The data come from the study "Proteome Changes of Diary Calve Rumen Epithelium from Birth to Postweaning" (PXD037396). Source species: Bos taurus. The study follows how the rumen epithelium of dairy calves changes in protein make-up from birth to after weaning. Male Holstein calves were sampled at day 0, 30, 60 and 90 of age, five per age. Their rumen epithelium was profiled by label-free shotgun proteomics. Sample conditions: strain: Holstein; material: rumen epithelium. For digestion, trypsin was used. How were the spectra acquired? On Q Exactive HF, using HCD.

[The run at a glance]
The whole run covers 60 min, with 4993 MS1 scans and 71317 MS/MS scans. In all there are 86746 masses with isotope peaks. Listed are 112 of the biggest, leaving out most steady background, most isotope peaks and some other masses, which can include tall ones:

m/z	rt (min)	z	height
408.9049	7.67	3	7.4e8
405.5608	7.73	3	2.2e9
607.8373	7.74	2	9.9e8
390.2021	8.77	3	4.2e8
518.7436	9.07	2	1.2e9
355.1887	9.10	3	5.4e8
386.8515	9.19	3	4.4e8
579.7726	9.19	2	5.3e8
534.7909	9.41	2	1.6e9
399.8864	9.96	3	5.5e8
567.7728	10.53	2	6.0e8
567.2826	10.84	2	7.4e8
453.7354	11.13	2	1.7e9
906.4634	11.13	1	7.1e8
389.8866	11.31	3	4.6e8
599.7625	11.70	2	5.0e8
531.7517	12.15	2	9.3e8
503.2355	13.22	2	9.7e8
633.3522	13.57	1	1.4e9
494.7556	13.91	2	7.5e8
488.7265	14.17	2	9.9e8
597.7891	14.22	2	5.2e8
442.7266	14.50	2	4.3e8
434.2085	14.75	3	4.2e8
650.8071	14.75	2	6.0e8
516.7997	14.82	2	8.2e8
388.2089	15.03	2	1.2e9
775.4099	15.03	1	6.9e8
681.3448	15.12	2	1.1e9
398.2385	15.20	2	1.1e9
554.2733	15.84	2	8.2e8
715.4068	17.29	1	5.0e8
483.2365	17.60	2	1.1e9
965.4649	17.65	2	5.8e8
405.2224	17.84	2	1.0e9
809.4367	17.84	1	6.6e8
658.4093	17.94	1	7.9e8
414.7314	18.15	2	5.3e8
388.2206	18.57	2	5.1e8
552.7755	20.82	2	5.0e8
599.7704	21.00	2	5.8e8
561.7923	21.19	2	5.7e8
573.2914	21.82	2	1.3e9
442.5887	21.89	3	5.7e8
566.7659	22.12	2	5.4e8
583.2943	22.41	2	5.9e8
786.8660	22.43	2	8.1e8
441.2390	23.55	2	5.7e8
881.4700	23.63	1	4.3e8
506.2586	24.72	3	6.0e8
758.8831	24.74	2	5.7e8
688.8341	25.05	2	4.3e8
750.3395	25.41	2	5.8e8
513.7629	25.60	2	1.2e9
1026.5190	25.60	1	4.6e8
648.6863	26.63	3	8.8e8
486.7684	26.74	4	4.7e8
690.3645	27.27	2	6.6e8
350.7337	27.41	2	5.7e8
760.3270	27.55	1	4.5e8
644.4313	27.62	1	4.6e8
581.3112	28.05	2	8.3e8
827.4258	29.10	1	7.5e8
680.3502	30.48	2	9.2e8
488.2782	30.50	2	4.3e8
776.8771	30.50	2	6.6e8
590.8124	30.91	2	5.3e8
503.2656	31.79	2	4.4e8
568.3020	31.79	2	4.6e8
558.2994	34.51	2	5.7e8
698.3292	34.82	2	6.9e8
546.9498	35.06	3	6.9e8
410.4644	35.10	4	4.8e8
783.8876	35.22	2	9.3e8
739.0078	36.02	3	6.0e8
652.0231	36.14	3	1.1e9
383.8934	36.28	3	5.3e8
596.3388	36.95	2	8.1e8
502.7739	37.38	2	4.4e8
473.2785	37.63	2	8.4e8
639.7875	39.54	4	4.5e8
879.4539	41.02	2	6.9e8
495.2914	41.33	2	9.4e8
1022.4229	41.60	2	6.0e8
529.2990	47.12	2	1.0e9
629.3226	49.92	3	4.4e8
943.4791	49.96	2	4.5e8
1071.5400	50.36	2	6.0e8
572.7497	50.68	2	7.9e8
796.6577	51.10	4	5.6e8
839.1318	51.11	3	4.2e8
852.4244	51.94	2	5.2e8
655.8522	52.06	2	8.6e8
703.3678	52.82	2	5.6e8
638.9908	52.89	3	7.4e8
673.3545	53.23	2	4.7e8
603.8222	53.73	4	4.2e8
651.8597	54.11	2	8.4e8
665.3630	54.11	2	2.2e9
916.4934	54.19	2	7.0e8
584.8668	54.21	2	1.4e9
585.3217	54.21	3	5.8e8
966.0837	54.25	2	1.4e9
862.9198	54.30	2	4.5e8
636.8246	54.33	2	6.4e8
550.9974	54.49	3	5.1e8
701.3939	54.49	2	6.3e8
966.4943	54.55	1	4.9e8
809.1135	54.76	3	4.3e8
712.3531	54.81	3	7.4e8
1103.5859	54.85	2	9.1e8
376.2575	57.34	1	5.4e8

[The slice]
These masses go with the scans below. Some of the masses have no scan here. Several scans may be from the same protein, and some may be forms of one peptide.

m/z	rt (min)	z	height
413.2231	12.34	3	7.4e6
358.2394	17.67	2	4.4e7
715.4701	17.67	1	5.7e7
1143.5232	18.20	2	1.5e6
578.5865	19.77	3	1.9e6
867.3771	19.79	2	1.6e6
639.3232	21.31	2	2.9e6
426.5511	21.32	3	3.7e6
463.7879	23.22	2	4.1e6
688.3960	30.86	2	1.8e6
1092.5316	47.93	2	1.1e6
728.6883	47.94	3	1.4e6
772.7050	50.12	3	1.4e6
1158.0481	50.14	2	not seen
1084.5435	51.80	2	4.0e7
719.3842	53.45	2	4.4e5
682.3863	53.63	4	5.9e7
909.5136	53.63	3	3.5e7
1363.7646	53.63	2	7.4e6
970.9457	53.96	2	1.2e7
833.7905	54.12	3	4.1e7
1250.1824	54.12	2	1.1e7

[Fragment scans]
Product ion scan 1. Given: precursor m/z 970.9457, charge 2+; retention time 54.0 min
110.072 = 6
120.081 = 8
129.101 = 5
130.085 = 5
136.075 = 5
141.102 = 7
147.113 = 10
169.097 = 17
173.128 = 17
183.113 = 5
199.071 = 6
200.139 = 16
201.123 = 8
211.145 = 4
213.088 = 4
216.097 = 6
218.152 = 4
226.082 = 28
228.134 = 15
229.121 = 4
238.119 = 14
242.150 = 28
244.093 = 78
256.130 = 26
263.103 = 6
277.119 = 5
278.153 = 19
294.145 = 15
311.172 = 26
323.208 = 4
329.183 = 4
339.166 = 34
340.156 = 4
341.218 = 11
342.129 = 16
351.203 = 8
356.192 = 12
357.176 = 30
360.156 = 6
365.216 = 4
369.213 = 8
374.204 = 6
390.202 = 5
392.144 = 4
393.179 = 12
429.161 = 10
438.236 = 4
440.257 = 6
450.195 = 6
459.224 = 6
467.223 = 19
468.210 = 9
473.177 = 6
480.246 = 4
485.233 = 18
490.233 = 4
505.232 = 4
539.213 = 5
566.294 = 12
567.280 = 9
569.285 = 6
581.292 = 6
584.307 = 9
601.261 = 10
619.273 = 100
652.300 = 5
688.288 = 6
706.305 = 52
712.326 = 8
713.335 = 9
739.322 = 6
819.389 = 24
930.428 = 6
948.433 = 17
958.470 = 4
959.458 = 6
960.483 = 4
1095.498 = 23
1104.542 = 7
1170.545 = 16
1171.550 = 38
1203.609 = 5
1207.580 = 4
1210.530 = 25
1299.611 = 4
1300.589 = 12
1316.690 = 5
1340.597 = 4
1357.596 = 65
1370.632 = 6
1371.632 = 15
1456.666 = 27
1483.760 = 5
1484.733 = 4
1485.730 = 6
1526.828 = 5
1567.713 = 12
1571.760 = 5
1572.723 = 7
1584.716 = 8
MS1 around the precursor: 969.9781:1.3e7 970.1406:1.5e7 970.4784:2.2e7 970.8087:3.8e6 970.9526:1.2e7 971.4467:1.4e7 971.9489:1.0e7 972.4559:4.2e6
Annotated peaks: 120.081 is immonium F; 129.101 is y1-H2O; 130.085 is y1-NH3; 147.113 is y1; 173.128 is int LS-CO; 183.113 is int LS-H2O; 200.139 is int NI-CO; 201.123 is int LS; 216.097 is a2; 226.082 is b2-H2O; 228.134 is int NI; 242.150 is int IQ; 244.093 is b2; 263.103 is int FD; 277.119 is int FE; 278.153 is y2; 329.183 is a3; 339.166 is b3-H2O; 341.218 is int IQV; 342.129 is int PED; 356.192 is int NIQ; 357.176 is b3; 390.202 is int FEL; 392.144 is int DFE; 393.179 is y3; 429.161 is int SPED; 467.223 is b4-H2O; 468.210 is b4-NH3; 485.233 is b4; 505.232 is int DFEL; 539.213 is int FDFE; 566.294 is b5-H2O; 567.280 is b5-NH3; 584.307 is b5; 601.261 is y5-H2O; 619.273 is y5; 688.288 is y6-H2O; 706.305 is y6; 819.389 is y7; 930.428 is y8-H2O; 948.433 is y8; 1095.498 is y9; 1210.530 is y10; 1357.596 is y11; 1456.666 is y12; 1567.713 is y13-NH3; 1584.716 is y13
Interpretation: ENIQVFDFELSPEDMK
Conf.: 99%
Alternative assignments: none in contention

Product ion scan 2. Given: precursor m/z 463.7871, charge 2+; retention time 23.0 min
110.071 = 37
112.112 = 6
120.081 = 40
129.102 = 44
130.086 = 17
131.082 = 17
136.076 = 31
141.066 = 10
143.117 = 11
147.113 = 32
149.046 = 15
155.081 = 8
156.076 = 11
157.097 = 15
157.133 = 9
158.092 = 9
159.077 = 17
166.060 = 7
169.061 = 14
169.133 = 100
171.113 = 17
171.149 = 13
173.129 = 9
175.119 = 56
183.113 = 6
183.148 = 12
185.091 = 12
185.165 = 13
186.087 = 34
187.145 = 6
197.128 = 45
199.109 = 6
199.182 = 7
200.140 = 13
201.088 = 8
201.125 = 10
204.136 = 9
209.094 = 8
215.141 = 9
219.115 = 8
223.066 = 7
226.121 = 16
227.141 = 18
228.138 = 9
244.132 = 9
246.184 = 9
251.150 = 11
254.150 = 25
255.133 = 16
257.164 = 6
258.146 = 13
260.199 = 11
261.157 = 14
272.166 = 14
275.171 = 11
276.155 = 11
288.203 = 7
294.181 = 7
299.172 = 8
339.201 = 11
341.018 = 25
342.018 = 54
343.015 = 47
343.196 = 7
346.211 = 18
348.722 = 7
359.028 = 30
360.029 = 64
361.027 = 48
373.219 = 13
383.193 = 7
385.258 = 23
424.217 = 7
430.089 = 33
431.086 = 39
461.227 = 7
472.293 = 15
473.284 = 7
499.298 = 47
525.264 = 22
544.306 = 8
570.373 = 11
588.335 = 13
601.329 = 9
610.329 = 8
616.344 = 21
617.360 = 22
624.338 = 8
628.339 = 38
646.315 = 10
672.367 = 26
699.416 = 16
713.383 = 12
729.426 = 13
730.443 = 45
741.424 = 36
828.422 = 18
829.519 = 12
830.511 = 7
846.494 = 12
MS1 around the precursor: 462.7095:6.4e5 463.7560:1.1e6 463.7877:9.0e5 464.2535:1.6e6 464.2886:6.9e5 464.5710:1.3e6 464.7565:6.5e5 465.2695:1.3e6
Annotated peaks: 129.102 is y1-H2O; 130.086 is y1-NH3; 147.113 is y1; 169.133 is a2; 197.128 is b2; 258.146 is y2-NH3; 275.171 is y2; 346.211 is y3; 617.360 is y6; 730.443 is y7; 829.519 is y8
Interpretation: PVLSAIAQK
Conf.: 85%
Alternative assignments: none in contention

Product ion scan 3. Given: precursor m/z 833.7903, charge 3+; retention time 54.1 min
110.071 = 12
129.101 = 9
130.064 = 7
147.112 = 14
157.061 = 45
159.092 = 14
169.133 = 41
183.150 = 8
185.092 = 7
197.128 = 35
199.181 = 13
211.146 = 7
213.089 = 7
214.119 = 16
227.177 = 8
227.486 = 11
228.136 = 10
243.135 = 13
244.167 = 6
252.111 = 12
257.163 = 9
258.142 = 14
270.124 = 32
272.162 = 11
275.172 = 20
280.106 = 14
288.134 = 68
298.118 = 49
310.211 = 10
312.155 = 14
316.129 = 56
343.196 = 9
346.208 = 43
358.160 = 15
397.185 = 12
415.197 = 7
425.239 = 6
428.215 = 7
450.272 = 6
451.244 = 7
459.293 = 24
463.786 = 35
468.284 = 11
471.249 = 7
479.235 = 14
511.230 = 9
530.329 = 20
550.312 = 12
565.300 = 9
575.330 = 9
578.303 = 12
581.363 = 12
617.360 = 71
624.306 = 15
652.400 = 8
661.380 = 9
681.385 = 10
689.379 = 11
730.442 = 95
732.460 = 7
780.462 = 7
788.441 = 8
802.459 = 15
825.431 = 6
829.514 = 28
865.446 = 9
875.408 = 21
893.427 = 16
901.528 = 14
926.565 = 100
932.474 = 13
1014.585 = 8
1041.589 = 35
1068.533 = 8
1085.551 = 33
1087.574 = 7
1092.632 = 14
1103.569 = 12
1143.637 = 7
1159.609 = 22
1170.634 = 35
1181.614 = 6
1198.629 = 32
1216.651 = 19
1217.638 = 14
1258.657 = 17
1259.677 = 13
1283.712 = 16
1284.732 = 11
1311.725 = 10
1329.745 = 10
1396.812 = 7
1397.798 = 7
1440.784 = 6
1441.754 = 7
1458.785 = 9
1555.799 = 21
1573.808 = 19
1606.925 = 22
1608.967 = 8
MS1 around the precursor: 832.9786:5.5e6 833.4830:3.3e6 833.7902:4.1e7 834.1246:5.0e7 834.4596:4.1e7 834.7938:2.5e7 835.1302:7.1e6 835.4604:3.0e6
Compared with scan 2, this peptide measures about 1572.79 Da heavier. Shared peaks include that scan's y1, y2, y3, y6, y7 and y8.
Annotated peaks: 110.071 is immonium H; 129.101 is y1-H2O; 147.112 is y1; 159.092 is immonium W; 169.133 is int PV-CO; 183.150 is int PI-CO; 185.092 is int DP-CO; 197.128 is int PV; 199.181 is int IL-CO; 211.146 is int PI; 213.089 is int DP; 214.119 is int VN; 227.177 is int IL; 228.136 is int NL; 243.135 is int LE; 252.111 is int NH; 258.142 is y2-NH3; 272.162 is int LSA; 275.172 is y2; 288.134 is a2; 298.118 is b2-H2O; 310.211 is int PVL; 312.155 is int DPV; 316.129 is b2; 343.196 is int SAIA; 346.208 is y3; 358.160 is int LED; 397.185 is b3-H2O; 415.197 is b3; 425.239 is int DPVL; 459.293 is y4; 463.786 is y9++; 468.284 is int PVLSA; 479.235 is int NLNH; 511.230 is b4-H2O; 530.329 is y5; 581.363 is int PVLSAI; 617.360 is y6; 624.306 is b5-H2O; 681.385 is int PILLED; 730.442 is y7; 829.514 is y8; 875.408 is b7-H2O; 893.427 is b7; 926.565 is y9; 1041.589 is y10; 1085.551 is b9-H2O; 1092.632 is y20++; 1103.569 is b9; 1170.634 is y11; 1198.629 is b10-H2O; 1216.651 is b10; 1283.712 is y12; 1311.725 is b11-H2O; 1329.745 is b11; 1396.812 is y13; 1440.784 is b12-H2O; 1441.754 is b12-NH3; 1458.785 is b12; 1555.799 is b13-H2O; 1573.808 is b13; 1606.925 is y15
Interpretation: EWVNLNHPILLEDPVLSAIAQK
Conf.: 99%
Alternative assignments: none in contention

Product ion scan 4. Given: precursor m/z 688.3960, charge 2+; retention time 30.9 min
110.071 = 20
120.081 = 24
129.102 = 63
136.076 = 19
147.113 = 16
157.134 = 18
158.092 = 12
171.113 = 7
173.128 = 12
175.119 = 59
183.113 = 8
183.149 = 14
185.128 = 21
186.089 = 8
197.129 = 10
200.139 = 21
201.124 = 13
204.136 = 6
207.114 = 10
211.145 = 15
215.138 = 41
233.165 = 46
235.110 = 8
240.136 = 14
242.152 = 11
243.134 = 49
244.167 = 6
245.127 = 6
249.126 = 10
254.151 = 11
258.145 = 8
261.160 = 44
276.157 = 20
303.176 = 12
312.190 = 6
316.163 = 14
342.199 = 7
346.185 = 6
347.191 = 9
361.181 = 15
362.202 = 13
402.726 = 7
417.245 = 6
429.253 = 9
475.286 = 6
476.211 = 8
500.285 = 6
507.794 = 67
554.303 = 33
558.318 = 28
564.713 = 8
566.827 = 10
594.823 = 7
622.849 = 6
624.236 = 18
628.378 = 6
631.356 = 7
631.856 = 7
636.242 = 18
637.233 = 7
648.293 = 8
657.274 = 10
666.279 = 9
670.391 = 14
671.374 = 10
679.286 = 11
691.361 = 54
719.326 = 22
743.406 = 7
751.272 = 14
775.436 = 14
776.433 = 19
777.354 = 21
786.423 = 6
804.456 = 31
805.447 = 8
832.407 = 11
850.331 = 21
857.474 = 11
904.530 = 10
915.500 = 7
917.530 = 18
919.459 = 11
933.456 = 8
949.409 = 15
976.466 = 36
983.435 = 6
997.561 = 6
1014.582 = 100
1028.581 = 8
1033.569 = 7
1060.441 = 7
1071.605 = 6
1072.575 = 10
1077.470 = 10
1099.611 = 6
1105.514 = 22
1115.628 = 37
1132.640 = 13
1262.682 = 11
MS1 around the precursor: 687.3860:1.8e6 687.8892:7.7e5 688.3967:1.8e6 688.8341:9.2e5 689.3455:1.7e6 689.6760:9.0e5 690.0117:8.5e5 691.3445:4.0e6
Annotated peaks: 110.071 is immonium H; 120.081 is immonium F; 158.092 is y1-NH3; 175.119 is y1; 233.165 is a2; 261.160 is b2; 312.190 is int TPL; 346.185 is y5++; 402.726 is y6++; 417.245 is y3; 507.794 is y8++; 554.303 is y4; 558.318 is y9++; 622.849 is y10-H2O++; 631.856 is y10++; 691.361 is y5; 917.530 is y7; 997.561 is y8-NH3; 1014.582 is y8; 1115.628 is y9
Interpretation: IFTPLLHHIER
Conf.: 99%
Alternative assignments: none in contention
Probable co-eluting peptide: ASLEGSLAETENR/2 at m/z 688.83, with 648.293 is y5; 719.326 is y6; 976.466 is y9; 1105.514 is y10

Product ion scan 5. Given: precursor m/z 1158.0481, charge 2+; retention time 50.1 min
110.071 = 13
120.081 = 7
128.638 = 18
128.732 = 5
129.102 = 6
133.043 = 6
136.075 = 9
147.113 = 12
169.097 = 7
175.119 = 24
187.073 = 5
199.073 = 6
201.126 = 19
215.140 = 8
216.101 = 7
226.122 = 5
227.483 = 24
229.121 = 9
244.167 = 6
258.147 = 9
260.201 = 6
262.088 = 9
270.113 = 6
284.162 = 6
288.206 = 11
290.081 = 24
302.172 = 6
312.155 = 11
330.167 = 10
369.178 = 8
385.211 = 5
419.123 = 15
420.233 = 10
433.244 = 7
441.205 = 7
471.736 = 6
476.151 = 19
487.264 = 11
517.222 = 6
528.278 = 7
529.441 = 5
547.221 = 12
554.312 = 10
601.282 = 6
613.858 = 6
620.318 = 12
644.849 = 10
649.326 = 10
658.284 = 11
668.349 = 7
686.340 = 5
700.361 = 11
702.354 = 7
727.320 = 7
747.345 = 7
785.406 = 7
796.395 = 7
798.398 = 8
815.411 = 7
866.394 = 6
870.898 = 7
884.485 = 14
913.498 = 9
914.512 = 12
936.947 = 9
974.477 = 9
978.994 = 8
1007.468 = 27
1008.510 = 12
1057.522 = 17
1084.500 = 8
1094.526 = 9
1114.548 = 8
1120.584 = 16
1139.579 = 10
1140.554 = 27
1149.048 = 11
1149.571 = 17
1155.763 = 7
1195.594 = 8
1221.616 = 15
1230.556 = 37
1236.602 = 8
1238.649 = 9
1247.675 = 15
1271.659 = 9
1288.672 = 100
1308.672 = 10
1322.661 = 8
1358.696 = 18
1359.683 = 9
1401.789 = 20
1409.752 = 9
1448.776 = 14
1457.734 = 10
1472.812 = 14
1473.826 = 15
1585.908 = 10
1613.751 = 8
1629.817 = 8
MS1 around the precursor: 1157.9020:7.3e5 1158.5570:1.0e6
Annotated peaks: 110.071 is immonium H; 129.102 is y1-H2O; 147.113 is y1; 201.126 is a2; 229.121 is b2; 260.201 is y2; 302.172 is a3; 312.155 is b3-H2O; 330.167 is b3; 420.233 is y3; 620.318 is y5; 686.340 is b6; 815.411 is y15++; 870.898 is y16-H2O++; 936.947 is y17++; 1007.468 is y9; 1094.526 is b10; 1120.584 is y10; 1149.048 is precursor-H2O++; 1149.571 is precursor-NH3++; 1195.594 is b11; 1221.616 is y11; 1308.672 is b12; 1358.696 is y12; 1457.734 is y13; 1629.817 is y15
Interpretation: DLTLNEGDVHTLGC[Carbamidomethyl]GIAEC[Carbamidomethyl]LK
Conf.: 99%
Alternative assignments: none in contention

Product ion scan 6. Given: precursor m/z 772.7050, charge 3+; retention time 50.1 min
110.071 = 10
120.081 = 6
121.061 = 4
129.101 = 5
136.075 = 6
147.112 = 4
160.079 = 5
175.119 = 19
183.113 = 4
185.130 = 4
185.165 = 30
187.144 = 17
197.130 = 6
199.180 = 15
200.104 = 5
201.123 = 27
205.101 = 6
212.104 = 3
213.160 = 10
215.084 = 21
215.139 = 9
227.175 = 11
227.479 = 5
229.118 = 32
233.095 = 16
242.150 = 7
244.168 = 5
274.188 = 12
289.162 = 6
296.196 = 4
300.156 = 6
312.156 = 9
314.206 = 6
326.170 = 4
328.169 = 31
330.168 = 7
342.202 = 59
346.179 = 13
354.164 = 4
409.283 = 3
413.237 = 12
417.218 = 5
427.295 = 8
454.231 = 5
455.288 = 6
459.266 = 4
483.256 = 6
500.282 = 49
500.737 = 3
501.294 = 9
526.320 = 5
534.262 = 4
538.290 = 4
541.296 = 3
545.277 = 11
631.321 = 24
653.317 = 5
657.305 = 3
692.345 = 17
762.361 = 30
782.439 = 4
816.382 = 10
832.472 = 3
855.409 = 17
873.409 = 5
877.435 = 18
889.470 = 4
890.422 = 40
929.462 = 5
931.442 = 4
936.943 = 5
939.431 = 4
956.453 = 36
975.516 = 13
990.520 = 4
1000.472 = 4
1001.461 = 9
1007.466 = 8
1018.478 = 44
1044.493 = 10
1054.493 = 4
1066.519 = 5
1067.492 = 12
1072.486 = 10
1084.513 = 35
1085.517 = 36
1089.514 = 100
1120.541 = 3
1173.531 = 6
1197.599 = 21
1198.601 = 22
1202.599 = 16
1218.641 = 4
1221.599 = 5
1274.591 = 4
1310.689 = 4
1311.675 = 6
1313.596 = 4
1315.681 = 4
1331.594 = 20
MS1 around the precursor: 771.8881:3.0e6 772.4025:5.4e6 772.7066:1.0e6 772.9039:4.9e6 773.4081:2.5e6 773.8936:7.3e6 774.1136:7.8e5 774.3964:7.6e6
Annotated peaks: 110.071 is immonium H; 129.101 is y1-H2O; 147.112 is y1; 201.123 is a2; 229.118 is b2; 312.156 is b3-H2O; 330.168 is b3; 936.943 is y17++; 939.431 is b9-H2O; 1007.466 is y9; 1120.541 is y10; 1221.599 is y11
Interpretation: DLTLNEGDVHTLGC[Carbamidomethyl]GIAEC[Carbamidomethyl]LK isolated at M+1
Conf.: 50%
Alternative assignments: none in contention

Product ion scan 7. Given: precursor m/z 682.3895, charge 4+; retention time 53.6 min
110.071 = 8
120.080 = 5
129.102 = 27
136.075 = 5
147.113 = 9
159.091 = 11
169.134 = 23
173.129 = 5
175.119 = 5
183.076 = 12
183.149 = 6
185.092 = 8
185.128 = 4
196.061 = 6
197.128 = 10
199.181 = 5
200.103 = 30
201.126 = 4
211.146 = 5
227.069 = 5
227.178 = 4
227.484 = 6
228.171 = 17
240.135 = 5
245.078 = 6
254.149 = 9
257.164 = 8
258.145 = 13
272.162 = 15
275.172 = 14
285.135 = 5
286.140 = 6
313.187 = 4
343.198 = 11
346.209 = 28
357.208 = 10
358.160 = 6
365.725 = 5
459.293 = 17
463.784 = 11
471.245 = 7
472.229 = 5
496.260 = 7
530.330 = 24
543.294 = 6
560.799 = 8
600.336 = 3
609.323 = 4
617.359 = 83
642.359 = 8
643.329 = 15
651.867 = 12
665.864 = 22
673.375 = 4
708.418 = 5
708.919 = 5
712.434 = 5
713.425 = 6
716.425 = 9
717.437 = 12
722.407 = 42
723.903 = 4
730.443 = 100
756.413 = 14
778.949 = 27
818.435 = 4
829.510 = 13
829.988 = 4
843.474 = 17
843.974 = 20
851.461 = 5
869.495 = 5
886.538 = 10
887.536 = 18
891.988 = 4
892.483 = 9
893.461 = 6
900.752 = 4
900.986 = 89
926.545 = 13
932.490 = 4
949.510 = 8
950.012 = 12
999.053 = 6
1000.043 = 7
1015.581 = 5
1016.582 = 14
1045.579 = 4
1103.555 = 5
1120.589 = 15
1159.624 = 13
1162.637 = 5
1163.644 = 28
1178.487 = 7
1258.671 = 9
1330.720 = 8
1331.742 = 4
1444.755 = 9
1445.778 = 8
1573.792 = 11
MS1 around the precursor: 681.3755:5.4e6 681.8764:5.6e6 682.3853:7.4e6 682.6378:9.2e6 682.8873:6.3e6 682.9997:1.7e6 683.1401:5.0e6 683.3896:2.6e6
Relative to scan 3, the neutral mass is about 227.18 Da heavier. Shared peaks include scan 3's y2, y3, y4, y5, y6, y7, y8 and y9++. Moved by the same mass: scan 3's b7 to 1120.589 (b9 here), b9 to 1330.720 (b11 here).
Annotated peaks: 110.071 is immonium H; 129.102 is y1-H2O; 147.113 is y1; 159.091 is immonium W; 169.134 is int PV-CO; 185.128 is int AI; 197.128 is int PV; 200.103 is int AQ; 211.146 is b2-NH3; 228.171 is b2; 245.078 is int ED; 254.149 is int LSA-H2O; 258.145 is y2-NH3; 272.162 is int LSA; 275.172 is y2; 313.187 is int IAQ; 343.198 is int SAIA; 346.209 is y3; 357.208 is b3; 358.160 is int LED; 365.725 is y7++; 459.293 is y4; 463.784 is y9++; 471.245 is int LLED; 530.330 is y5; 543.294 is b4; 560.799 is b9++; 600.336 is y6-NH3; 609.323 is b10++; 617.359 is y6; 642.359 is b5; 665.864 is b11++; 712.434 is y7-H2O; 713.425 is y7-NH3; 722.407 is b12++; 730.443 is y7; 756.413 is b6; 778.949 is b13++; 829.510 is y8; 843.474 is b14++; 843.974 is b14++ iso1; 869.495 is b7; 891.988 is b15-H2O++; 892.483 is b15-NH3++; 900.986 is b15++; 949.510 is b16++; 950.012 is b16++ iso1; 999.053 is b17++; 1103.555 is b9-NH3; 1120.589 is b9; 1330.720 is b11
Interpretation: VKEWVNLNHPILLEDPVLSAIAQK
Conf.: 99%
Alternative assignments: none in contention

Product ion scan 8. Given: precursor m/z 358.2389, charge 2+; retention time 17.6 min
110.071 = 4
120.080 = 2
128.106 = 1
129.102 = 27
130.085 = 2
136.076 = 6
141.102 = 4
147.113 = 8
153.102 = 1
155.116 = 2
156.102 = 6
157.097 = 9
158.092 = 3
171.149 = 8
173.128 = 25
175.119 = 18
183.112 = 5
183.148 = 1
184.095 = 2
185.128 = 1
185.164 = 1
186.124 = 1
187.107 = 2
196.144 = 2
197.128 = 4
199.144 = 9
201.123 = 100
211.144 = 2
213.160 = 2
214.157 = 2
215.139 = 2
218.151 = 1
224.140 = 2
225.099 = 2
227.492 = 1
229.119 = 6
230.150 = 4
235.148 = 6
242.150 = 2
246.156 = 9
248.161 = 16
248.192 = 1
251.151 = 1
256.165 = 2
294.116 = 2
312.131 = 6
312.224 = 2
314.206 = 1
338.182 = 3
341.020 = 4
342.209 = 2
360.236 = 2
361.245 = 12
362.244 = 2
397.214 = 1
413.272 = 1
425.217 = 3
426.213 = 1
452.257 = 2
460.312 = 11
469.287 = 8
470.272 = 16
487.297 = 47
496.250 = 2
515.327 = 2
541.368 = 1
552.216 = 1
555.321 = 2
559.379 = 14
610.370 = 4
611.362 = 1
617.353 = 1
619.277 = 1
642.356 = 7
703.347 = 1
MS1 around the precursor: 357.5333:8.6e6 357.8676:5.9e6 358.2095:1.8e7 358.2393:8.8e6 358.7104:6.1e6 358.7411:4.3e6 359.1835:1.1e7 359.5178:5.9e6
Annotated peaks: 129.102 is a2; 130.085 is y1-NH3; 147.113 is y1; 157.097 is b2; 230.150 is y2-H2O; 248.161 is y2; 256.165 is b3; 314.206 is int VLT; 361.245 is y3; 413.272 is int VVLT; 460.312 is y4; 541.368 is y5-H2O; 559.379 is y5
Interpretation: GVVVLTK
Conf.: 99%
Alternative assignments: none in contention

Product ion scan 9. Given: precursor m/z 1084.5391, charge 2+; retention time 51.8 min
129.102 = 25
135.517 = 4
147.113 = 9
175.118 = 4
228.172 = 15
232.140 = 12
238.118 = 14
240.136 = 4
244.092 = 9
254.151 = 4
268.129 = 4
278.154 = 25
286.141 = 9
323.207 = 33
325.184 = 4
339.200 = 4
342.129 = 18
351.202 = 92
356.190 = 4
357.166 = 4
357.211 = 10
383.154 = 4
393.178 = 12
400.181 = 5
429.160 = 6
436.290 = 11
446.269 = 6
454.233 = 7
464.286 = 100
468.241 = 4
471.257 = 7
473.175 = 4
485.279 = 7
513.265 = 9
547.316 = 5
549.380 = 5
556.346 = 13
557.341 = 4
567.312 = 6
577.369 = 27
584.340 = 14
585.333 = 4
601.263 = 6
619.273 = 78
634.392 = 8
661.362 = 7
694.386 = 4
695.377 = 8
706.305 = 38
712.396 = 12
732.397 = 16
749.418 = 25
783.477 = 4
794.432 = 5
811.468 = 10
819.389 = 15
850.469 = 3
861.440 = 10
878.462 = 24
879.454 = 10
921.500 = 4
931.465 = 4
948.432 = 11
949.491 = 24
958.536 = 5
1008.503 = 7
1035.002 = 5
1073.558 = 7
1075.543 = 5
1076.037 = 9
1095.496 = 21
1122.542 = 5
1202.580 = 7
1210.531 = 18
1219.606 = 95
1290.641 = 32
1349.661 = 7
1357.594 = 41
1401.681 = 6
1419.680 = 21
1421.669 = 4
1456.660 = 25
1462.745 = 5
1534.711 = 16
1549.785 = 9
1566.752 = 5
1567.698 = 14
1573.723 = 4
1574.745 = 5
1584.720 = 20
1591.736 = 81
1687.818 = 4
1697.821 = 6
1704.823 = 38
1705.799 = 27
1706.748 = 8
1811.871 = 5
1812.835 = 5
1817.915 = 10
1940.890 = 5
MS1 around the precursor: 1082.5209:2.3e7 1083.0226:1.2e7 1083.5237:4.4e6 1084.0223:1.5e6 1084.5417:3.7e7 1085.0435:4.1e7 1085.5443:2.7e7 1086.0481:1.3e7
Compared with scan 1, this peptide measures about 227.19 Da heavier. Recurring here: scan 1's y6, y7, y8, y9, y10, y11, y12 and y13.
Annotated peaks: 129.102 is y1-H2O; 147.113 is y1; 228.172 is b2; 278.154 is y2; 339.200 is b3-H2O; 342.129 is int PED; 356.190 is int NIQ; 357.211 is b3; 393.178 is y3; 429.160 is int SPED; 454.233 is b4-NH3; 471.257 is b4; 556.346 is a5; 567.312 is b5-NH3; 584.340 is b5; 601.263 is y5-H2O; 619.273 is y5; 694.386 is b6-H2O; 695.377 is b6-NH3; 706.305 is y6; 712.396 is b6; 794.432 is b7-NH3; 811.468 is b7; 819.389 is y7; 879.454 is b15-H2O++; 948.432 is y8; 958.536 is b8; 1035.002 is y17++; 1073.558 is b9; 1075.543 is precursor-H2O++; 1076.037 is precursor-NH3++; 1095.496 is y9; 1210.531 is y10; 1349.661 is b11; 1357.594 is y11; 1456.660 is y12; 1462.745 is b12; 1549.785 is b13; 1567.698 is y13-NH3; 1584.720 is y13; 1697.821 is y14; 1811.871 is y15; 1940.890 is y16
Interpretation: VKENIQVFDFELSPEDMK
Conf.: 99%
Alternative assignments: none in contention

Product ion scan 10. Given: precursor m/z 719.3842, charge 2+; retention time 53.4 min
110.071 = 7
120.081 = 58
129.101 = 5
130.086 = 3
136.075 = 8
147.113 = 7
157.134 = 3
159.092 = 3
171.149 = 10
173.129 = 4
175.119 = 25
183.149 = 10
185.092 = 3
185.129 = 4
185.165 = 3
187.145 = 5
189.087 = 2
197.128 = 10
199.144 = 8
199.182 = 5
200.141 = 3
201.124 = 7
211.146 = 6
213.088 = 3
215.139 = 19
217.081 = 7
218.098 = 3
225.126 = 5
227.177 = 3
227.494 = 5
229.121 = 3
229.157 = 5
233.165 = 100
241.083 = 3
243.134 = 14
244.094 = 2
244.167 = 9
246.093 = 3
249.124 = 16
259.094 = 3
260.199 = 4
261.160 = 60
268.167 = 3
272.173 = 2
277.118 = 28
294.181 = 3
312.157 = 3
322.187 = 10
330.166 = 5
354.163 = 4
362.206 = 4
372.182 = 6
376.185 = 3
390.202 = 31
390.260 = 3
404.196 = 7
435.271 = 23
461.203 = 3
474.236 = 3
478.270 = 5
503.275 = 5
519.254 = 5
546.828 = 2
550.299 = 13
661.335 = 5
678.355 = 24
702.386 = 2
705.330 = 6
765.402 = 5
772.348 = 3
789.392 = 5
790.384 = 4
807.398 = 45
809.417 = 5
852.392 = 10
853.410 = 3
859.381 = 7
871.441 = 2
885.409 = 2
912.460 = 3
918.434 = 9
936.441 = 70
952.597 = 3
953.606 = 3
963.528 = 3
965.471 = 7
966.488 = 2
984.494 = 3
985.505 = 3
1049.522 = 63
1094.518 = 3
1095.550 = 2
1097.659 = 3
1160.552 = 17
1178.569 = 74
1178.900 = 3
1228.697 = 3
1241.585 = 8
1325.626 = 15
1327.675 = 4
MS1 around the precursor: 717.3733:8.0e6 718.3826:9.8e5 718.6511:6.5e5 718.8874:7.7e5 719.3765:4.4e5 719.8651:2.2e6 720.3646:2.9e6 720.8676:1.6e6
Annotated peaks: 120.081 is immonium F; 175.119 is y1; 215.139 is a2; 225.126 is b2-H2O; 243.134 is b2; 244.094 is int AGD; 322.187 is y2; 362.206 is a3; 376.185 is int DIF; 390.202 is b3; 435.271 is y3; 550.299 is y4; 661.335 is b5; 678.355 is y6
Interpretation: LQ[Deamidated]FRDVAGDIFR
Conf.: 65%
Alternative assignments: LQFRDVAGDIFR isolated at M+1 (20%)

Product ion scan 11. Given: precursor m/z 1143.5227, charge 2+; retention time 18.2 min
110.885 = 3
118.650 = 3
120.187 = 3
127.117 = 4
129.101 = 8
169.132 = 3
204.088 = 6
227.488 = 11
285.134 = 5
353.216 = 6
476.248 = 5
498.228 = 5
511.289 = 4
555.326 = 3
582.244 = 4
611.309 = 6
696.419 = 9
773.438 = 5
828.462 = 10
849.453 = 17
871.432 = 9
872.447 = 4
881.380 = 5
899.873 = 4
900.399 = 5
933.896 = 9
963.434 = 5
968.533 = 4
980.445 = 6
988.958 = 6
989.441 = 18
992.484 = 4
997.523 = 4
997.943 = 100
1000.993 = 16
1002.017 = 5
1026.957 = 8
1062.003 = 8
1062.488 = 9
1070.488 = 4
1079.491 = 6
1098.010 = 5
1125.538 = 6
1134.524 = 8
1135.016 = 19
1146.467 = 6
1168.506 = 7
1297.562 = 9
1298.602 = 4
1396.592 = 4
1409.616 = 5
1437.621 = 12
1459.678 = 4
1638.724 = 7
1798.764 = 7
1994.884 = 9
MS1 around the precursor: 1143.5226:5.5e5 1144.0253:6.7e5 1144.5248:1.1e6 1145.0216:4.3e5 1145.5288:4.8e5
Annotated peaks: 129.101 is y1-H2O; 476.248 is y4; 849.453 is y7; 899.873 is y14++; 988.958 is y16-H2O++; 989.441 is y16-NH3++; 997.943 is y16++; 1026.957 is b16++; 1062.003 is y17++; 1070.488 is b17++; 1134.524 is precursor-H2O++; 1135.016 is precursor-NH3++; 1297.562 is y10; 1409.616 is a11; 1437.621 is b11; 1638.724 is y13; 1798.764 is y14; 1994.884 is y16
Interpretation: YKPVC[Carbamidomethyl]NQVEC[Carbamidomethyl]HPYLNQSK with a sodium ion in place of a proton (+21.982 Da); the site is not settled
Conf.: 90%
Alternative assignments: none in contention

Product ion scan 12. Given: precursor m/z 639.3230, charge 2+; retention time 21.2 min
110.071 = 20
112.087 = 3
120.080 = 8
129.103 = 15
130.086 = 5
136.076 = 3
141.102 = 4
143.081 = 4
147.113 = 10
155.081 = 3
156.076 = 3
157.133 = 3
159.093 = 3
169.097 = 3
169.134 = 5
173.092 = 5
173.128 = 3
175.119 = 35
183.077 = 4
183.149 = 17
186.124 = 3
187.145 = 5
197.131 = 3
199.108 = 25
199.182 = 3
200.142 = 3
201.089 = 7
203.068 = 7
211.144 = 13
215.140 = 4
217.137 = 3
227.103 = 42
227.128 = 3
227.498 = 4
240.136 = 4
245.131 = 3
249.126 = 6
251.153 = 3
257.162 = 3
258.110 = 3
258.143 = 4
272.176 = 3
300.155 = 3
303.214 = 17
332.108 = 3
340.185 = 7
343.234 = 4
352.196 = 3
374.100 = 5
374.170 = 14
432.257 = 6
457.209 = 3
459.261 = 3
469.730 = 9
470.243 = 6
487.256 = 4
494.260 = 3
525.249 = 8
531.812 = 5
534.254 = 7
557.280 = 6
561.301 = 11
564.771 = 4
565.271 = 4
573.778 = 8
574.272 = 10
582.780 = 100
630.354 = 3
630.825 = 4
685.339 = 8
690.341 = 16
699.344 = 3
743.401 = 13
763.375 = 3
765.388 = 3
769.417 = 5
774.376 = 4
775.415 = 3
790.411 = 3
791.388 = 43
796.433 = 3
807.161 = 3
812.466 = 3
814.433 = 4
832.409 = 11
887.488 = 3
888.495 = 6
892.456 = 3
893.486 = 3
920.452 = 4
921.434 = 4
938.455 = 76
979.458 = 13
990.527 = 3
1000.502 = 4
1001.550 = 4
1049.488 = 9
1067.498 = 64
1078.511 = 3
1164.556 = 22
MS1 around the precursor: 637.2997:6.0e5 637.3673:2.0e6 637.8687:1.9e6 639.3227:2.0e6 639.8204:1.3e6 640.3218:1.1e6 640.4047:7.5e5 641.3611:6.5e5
Annotated peaks: 112.087 is immonium R-NH3; 120.080 is immonium F; 175.119 is y1; 183.149 is a2; 199.108 is int PE-CO; 211.144 is b2; 227.103 is int PE; 240.136 is int EK-H2O; 258.143 is int EK; 303.214 is y2; 340.185 is b3; 374.170 is int PEF; 432.257 is y3; 459.261 is a4; 469.730 is y7++; 487.256 is b4; 525.249 is y8-H2O++; 534.254 is y8++; 561.301 is y4; 573.778 is y9-H2O++; 574.272 is y9-NH3++; 582.780 is y9++; 690.341 is y5; 791.388 is y6; 920.452 is y7-H2O; 921.434 is y7-NH3; 938.455 is y7; 1049.488 is y8-H2O; 1067.498 is y8; 1164.556 is y9
Interpretation: LPEFTEEEKR
Conf.: 99%
Alternative assignments: none in contention

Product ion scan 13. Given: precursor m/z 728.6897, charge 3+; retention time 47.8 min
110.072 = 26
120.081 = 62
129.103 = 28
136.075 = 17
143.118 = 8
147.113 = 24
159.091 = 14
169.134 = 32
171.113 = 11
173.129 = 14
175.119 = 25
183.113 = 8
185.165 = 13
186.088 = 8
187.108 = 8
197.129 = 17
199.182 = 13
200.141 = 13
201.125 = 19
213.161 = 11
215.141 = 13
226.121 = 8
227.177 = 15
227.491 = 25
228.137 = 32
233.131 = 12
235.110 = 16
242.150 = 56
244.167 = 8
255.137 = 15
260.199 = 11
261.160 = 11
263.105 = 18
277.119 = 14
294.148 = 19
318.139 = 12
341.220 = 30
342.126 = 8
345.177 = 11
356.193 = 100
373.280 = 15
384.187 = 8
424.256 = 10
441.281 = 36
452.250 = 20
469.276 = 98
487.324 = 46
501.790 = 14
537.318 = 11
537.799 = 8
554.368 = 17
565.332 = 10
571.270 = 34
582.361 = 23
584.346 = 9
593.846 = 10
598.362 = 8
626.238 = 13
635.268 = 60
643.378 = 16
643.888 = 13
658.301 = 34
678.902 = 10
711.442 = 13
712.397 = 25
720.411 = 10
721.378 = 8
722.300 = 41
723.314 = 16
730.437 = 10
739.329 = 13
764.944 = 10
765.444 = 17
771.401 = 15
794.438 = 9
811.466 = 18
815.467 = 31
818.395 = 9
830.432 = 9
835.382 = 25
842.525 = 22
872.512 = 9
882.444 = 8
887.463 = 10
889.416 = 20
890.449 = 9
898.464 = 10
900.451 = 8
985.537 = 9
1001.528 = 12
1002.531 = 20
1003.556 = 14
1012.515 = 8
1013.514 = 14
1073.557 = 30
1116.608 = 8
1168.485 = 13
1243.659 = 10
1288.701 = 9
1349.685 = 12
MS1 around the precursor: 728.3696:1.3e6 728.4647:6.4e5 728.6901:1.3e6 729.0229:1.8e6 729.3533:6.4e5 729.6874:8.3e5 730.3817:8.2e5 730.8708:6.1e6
Relative to scan 9, the neutral mass is about 15.98 Da heavier. The peaks in common include that scan's b5, b6, b7, b9, b11 and y1. Shifted by that mass: that scan's y5 to 635.268, y6 to 722.300, y7 to 835.382.
Annotated peaks: 120.081 is immonium F; 129.103 is y1-H2O; 147.113 is y1; 277.119 is y2-NH3; 294.148 is y2; 318.139 is y5++; 345.177 is y3-CH4SO; 571.270 is y5-CH4SO; 584.346 is b5; 635.268 is y5; 658.301 is y6-CH4SO; 712.397 is b6; 722.300 is y6; 794.438 is b7-NH3; 811.466 is b7; 835.382 is y7; 1073.557 is b9; 1349.685 is b11
Interpretation: VKENIQVFDFELSPEDM[Oxidation]K
Conf.: 99%
Alternative assignments: none in contention

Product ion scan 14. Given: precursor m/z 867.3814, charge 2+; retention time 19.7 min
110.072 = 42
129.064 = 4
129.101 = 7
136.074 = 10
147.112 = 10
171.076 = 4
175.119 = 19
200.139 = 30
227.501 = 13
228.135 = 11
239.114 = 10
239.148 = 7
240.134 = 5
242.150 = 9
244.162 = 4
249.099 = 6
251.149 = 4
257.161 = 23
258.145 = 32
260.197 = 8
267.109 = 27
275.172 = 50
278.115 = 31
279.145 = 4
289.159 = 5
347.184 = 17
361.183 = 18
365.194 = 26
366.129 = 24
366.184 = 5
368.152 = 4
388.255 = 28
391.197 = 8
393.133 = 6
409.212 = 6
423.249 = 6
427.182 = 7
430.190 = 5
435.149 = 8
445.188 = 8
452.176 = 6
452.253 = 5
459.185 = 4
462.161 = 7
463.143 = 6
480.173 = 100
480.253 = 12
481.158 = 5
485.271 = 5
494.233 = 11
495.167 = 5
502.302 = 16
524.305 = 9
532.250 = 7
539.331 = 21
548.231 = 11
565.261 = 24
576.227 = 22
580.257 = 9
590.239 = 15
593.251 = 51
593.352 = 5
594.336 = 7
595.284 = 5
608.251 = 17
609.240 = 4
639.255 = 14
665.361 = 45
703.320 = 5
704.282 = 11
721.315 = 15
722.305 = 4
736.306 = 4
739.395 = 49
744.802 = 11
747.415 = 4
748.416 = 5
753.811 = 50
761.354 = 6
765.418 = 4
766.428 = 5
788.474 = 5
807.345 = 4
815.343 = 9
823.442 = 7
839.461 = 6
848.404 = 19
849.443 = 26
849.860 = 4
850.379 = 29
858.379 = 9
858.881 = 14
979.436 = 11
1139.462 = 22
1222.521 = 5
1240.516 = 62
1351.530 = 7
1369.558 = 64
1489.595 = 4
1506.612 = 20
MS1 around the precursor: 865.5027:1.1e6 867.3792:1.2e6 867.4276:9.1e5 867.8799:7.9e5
Annotated peaks: 110.072 is immonium H; 175.119 is y1; 200.139 is a2; 228.135 is b2; 289.159 is y2; 347.184 is b3-H2O; 365.194 is b3; 368.152 is int HET; 494.233 is b4; 595.284 is b5; 744.802 is y12-H2O++; 753.811 is y12++; 761.354 is y6; 848.404 is y7; 858.379 is precursor-H2O++; 858.881 is precursor-NH3++; 979.436 is y8; 1139.462 is y9; 1222.521 is y10-H2O; 1240.516 is y10; 1351.530 is y11-H2O; 1369.558 is y11; 1489.595 is y12-NH3; 1506.612 is y12
Interpretation: NIHETC[Carbamidomethyl]MSQTGWNR
Conf.: 99%
Alternative assignments: none in contention

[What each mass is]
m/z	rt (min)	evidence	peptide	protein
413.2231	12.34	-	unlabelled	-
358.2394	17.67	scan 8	GVVVLTK	NADP-dependent oxidoreductase domain-containing protein (A0ABI0NIP5)
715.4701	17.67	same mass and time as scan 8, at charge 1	GVVVLTK	NADP-dependent oxidoreductase domain-containing protein (A0ABI0NIP5)
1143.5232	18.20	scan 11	YKPVC[Carbamidomethyl]NQVEC[Carbamidomethyl]HPYLNQSK and a sodium ion in place of a proton (+21.982 Da), position not fixed by the fragments	NADP-dependent oxidoreductase domain-containing protein (A0ABI0NIP5)
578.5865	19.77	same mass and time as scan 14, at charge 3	NIHETC[Carbamidomethyl]MSQTGWNR	G6PD
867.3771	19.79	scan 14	NIHETC[Carbamidomethyl]MSQTGWNR	G6PD
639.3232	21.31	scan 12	LPEFTEEEKR	GBA3
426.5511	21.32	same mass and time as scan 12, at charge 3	LPEFTEEEKR	GBA3
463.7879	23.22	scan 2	PVLSAIAQK	NADP-dependent oxidoreductase domain-containing protein (A0ABI0NIP5)
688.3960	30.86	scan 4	IFTPLLHHIER	G6PD
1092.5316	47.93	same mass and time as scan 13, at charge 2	VKENIQVFDFELSPEDM[Oxidation]K	NADP-dependent oxidoreductase domain-containing protein (A0ABI0NIP5)
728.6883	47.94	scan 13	VKENIQVFDFELSPEDM[Oxidation]K	NADP-dependent oxidoreductase domain-containing protein (A0ABI0NIP5)
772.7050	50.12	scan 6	DLTLNEGDVHTLGC[Carbamidomethyl]GIAEC[Carbamidomethyl]LK isolated at M+1 (only a guess)	ITGAV, if the peptide is right
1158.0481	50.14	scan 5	DLTLNEGDVHTLGC[Carbamidomethyl]GIAEC[Carbamidomethyl]LK	ITGAV
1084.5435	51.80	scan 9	VKENIQVFDFELSPEDMK	NADP-dependent oxidoreductase domain-containing protein (A0ABI0NIP5)
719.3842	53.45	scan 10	LQ[Deamidated]FRDVAGDIFR (uncertain)	G6PD
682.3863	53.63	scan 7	VKEWVNLNHPILLEDPVLSAIAQK	NADP-dependent oxidoreductase domain-containing protein (A0ABI0NIP5)
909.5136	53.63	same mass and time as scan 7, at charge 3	VKEWVNLNHPILLEDPVLSAIAQK	NADP-dependent oxidoreductase domain-containing protein (A0ABI0NIP5)
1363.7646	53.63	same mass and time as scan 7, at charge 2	VKEWVNLNHPILLEDPVLSAIAQK	NADP-dependent oxidoreductase domain-containing protein (A0ABI0NIP5)
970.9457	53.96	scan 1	ENIQVFDFELSPEDMK	NADP-dependent oxidoreductase domain-containing protein (A0ABI0NIP5)
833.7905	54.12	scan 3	EWVNLNHPILLEDPVLSAIAQK	NADP-dependent oxidoreductase domain-containing protein (A0ABI0NIP5)
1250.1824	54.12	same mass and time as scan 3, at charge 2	EWVNLNHPILLEDPVLSAIAQK	NADP-dependent oxidoreductase domain-containing protein (A0ABI0NIP5)

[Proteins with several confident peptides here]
- Scans 1, 2, 3, 7, 8, 9, 11 and 13: 7 peptides of NADP-dependent oxidoreductase domain-containing protein (LOC538060, A0ABI0NIP5). These scans cover residues 184-201, 224-247, 264-270 and 277-294 of its 323 residues.
- Scans 4, 10 and 14: 3 peptides of Glucose-6-phosphate 1-dehydrogenase (G6PD, A0AAA9SCJ6). These scans cover residues 223-236, 441-452 and 534-544 of its 585 residues.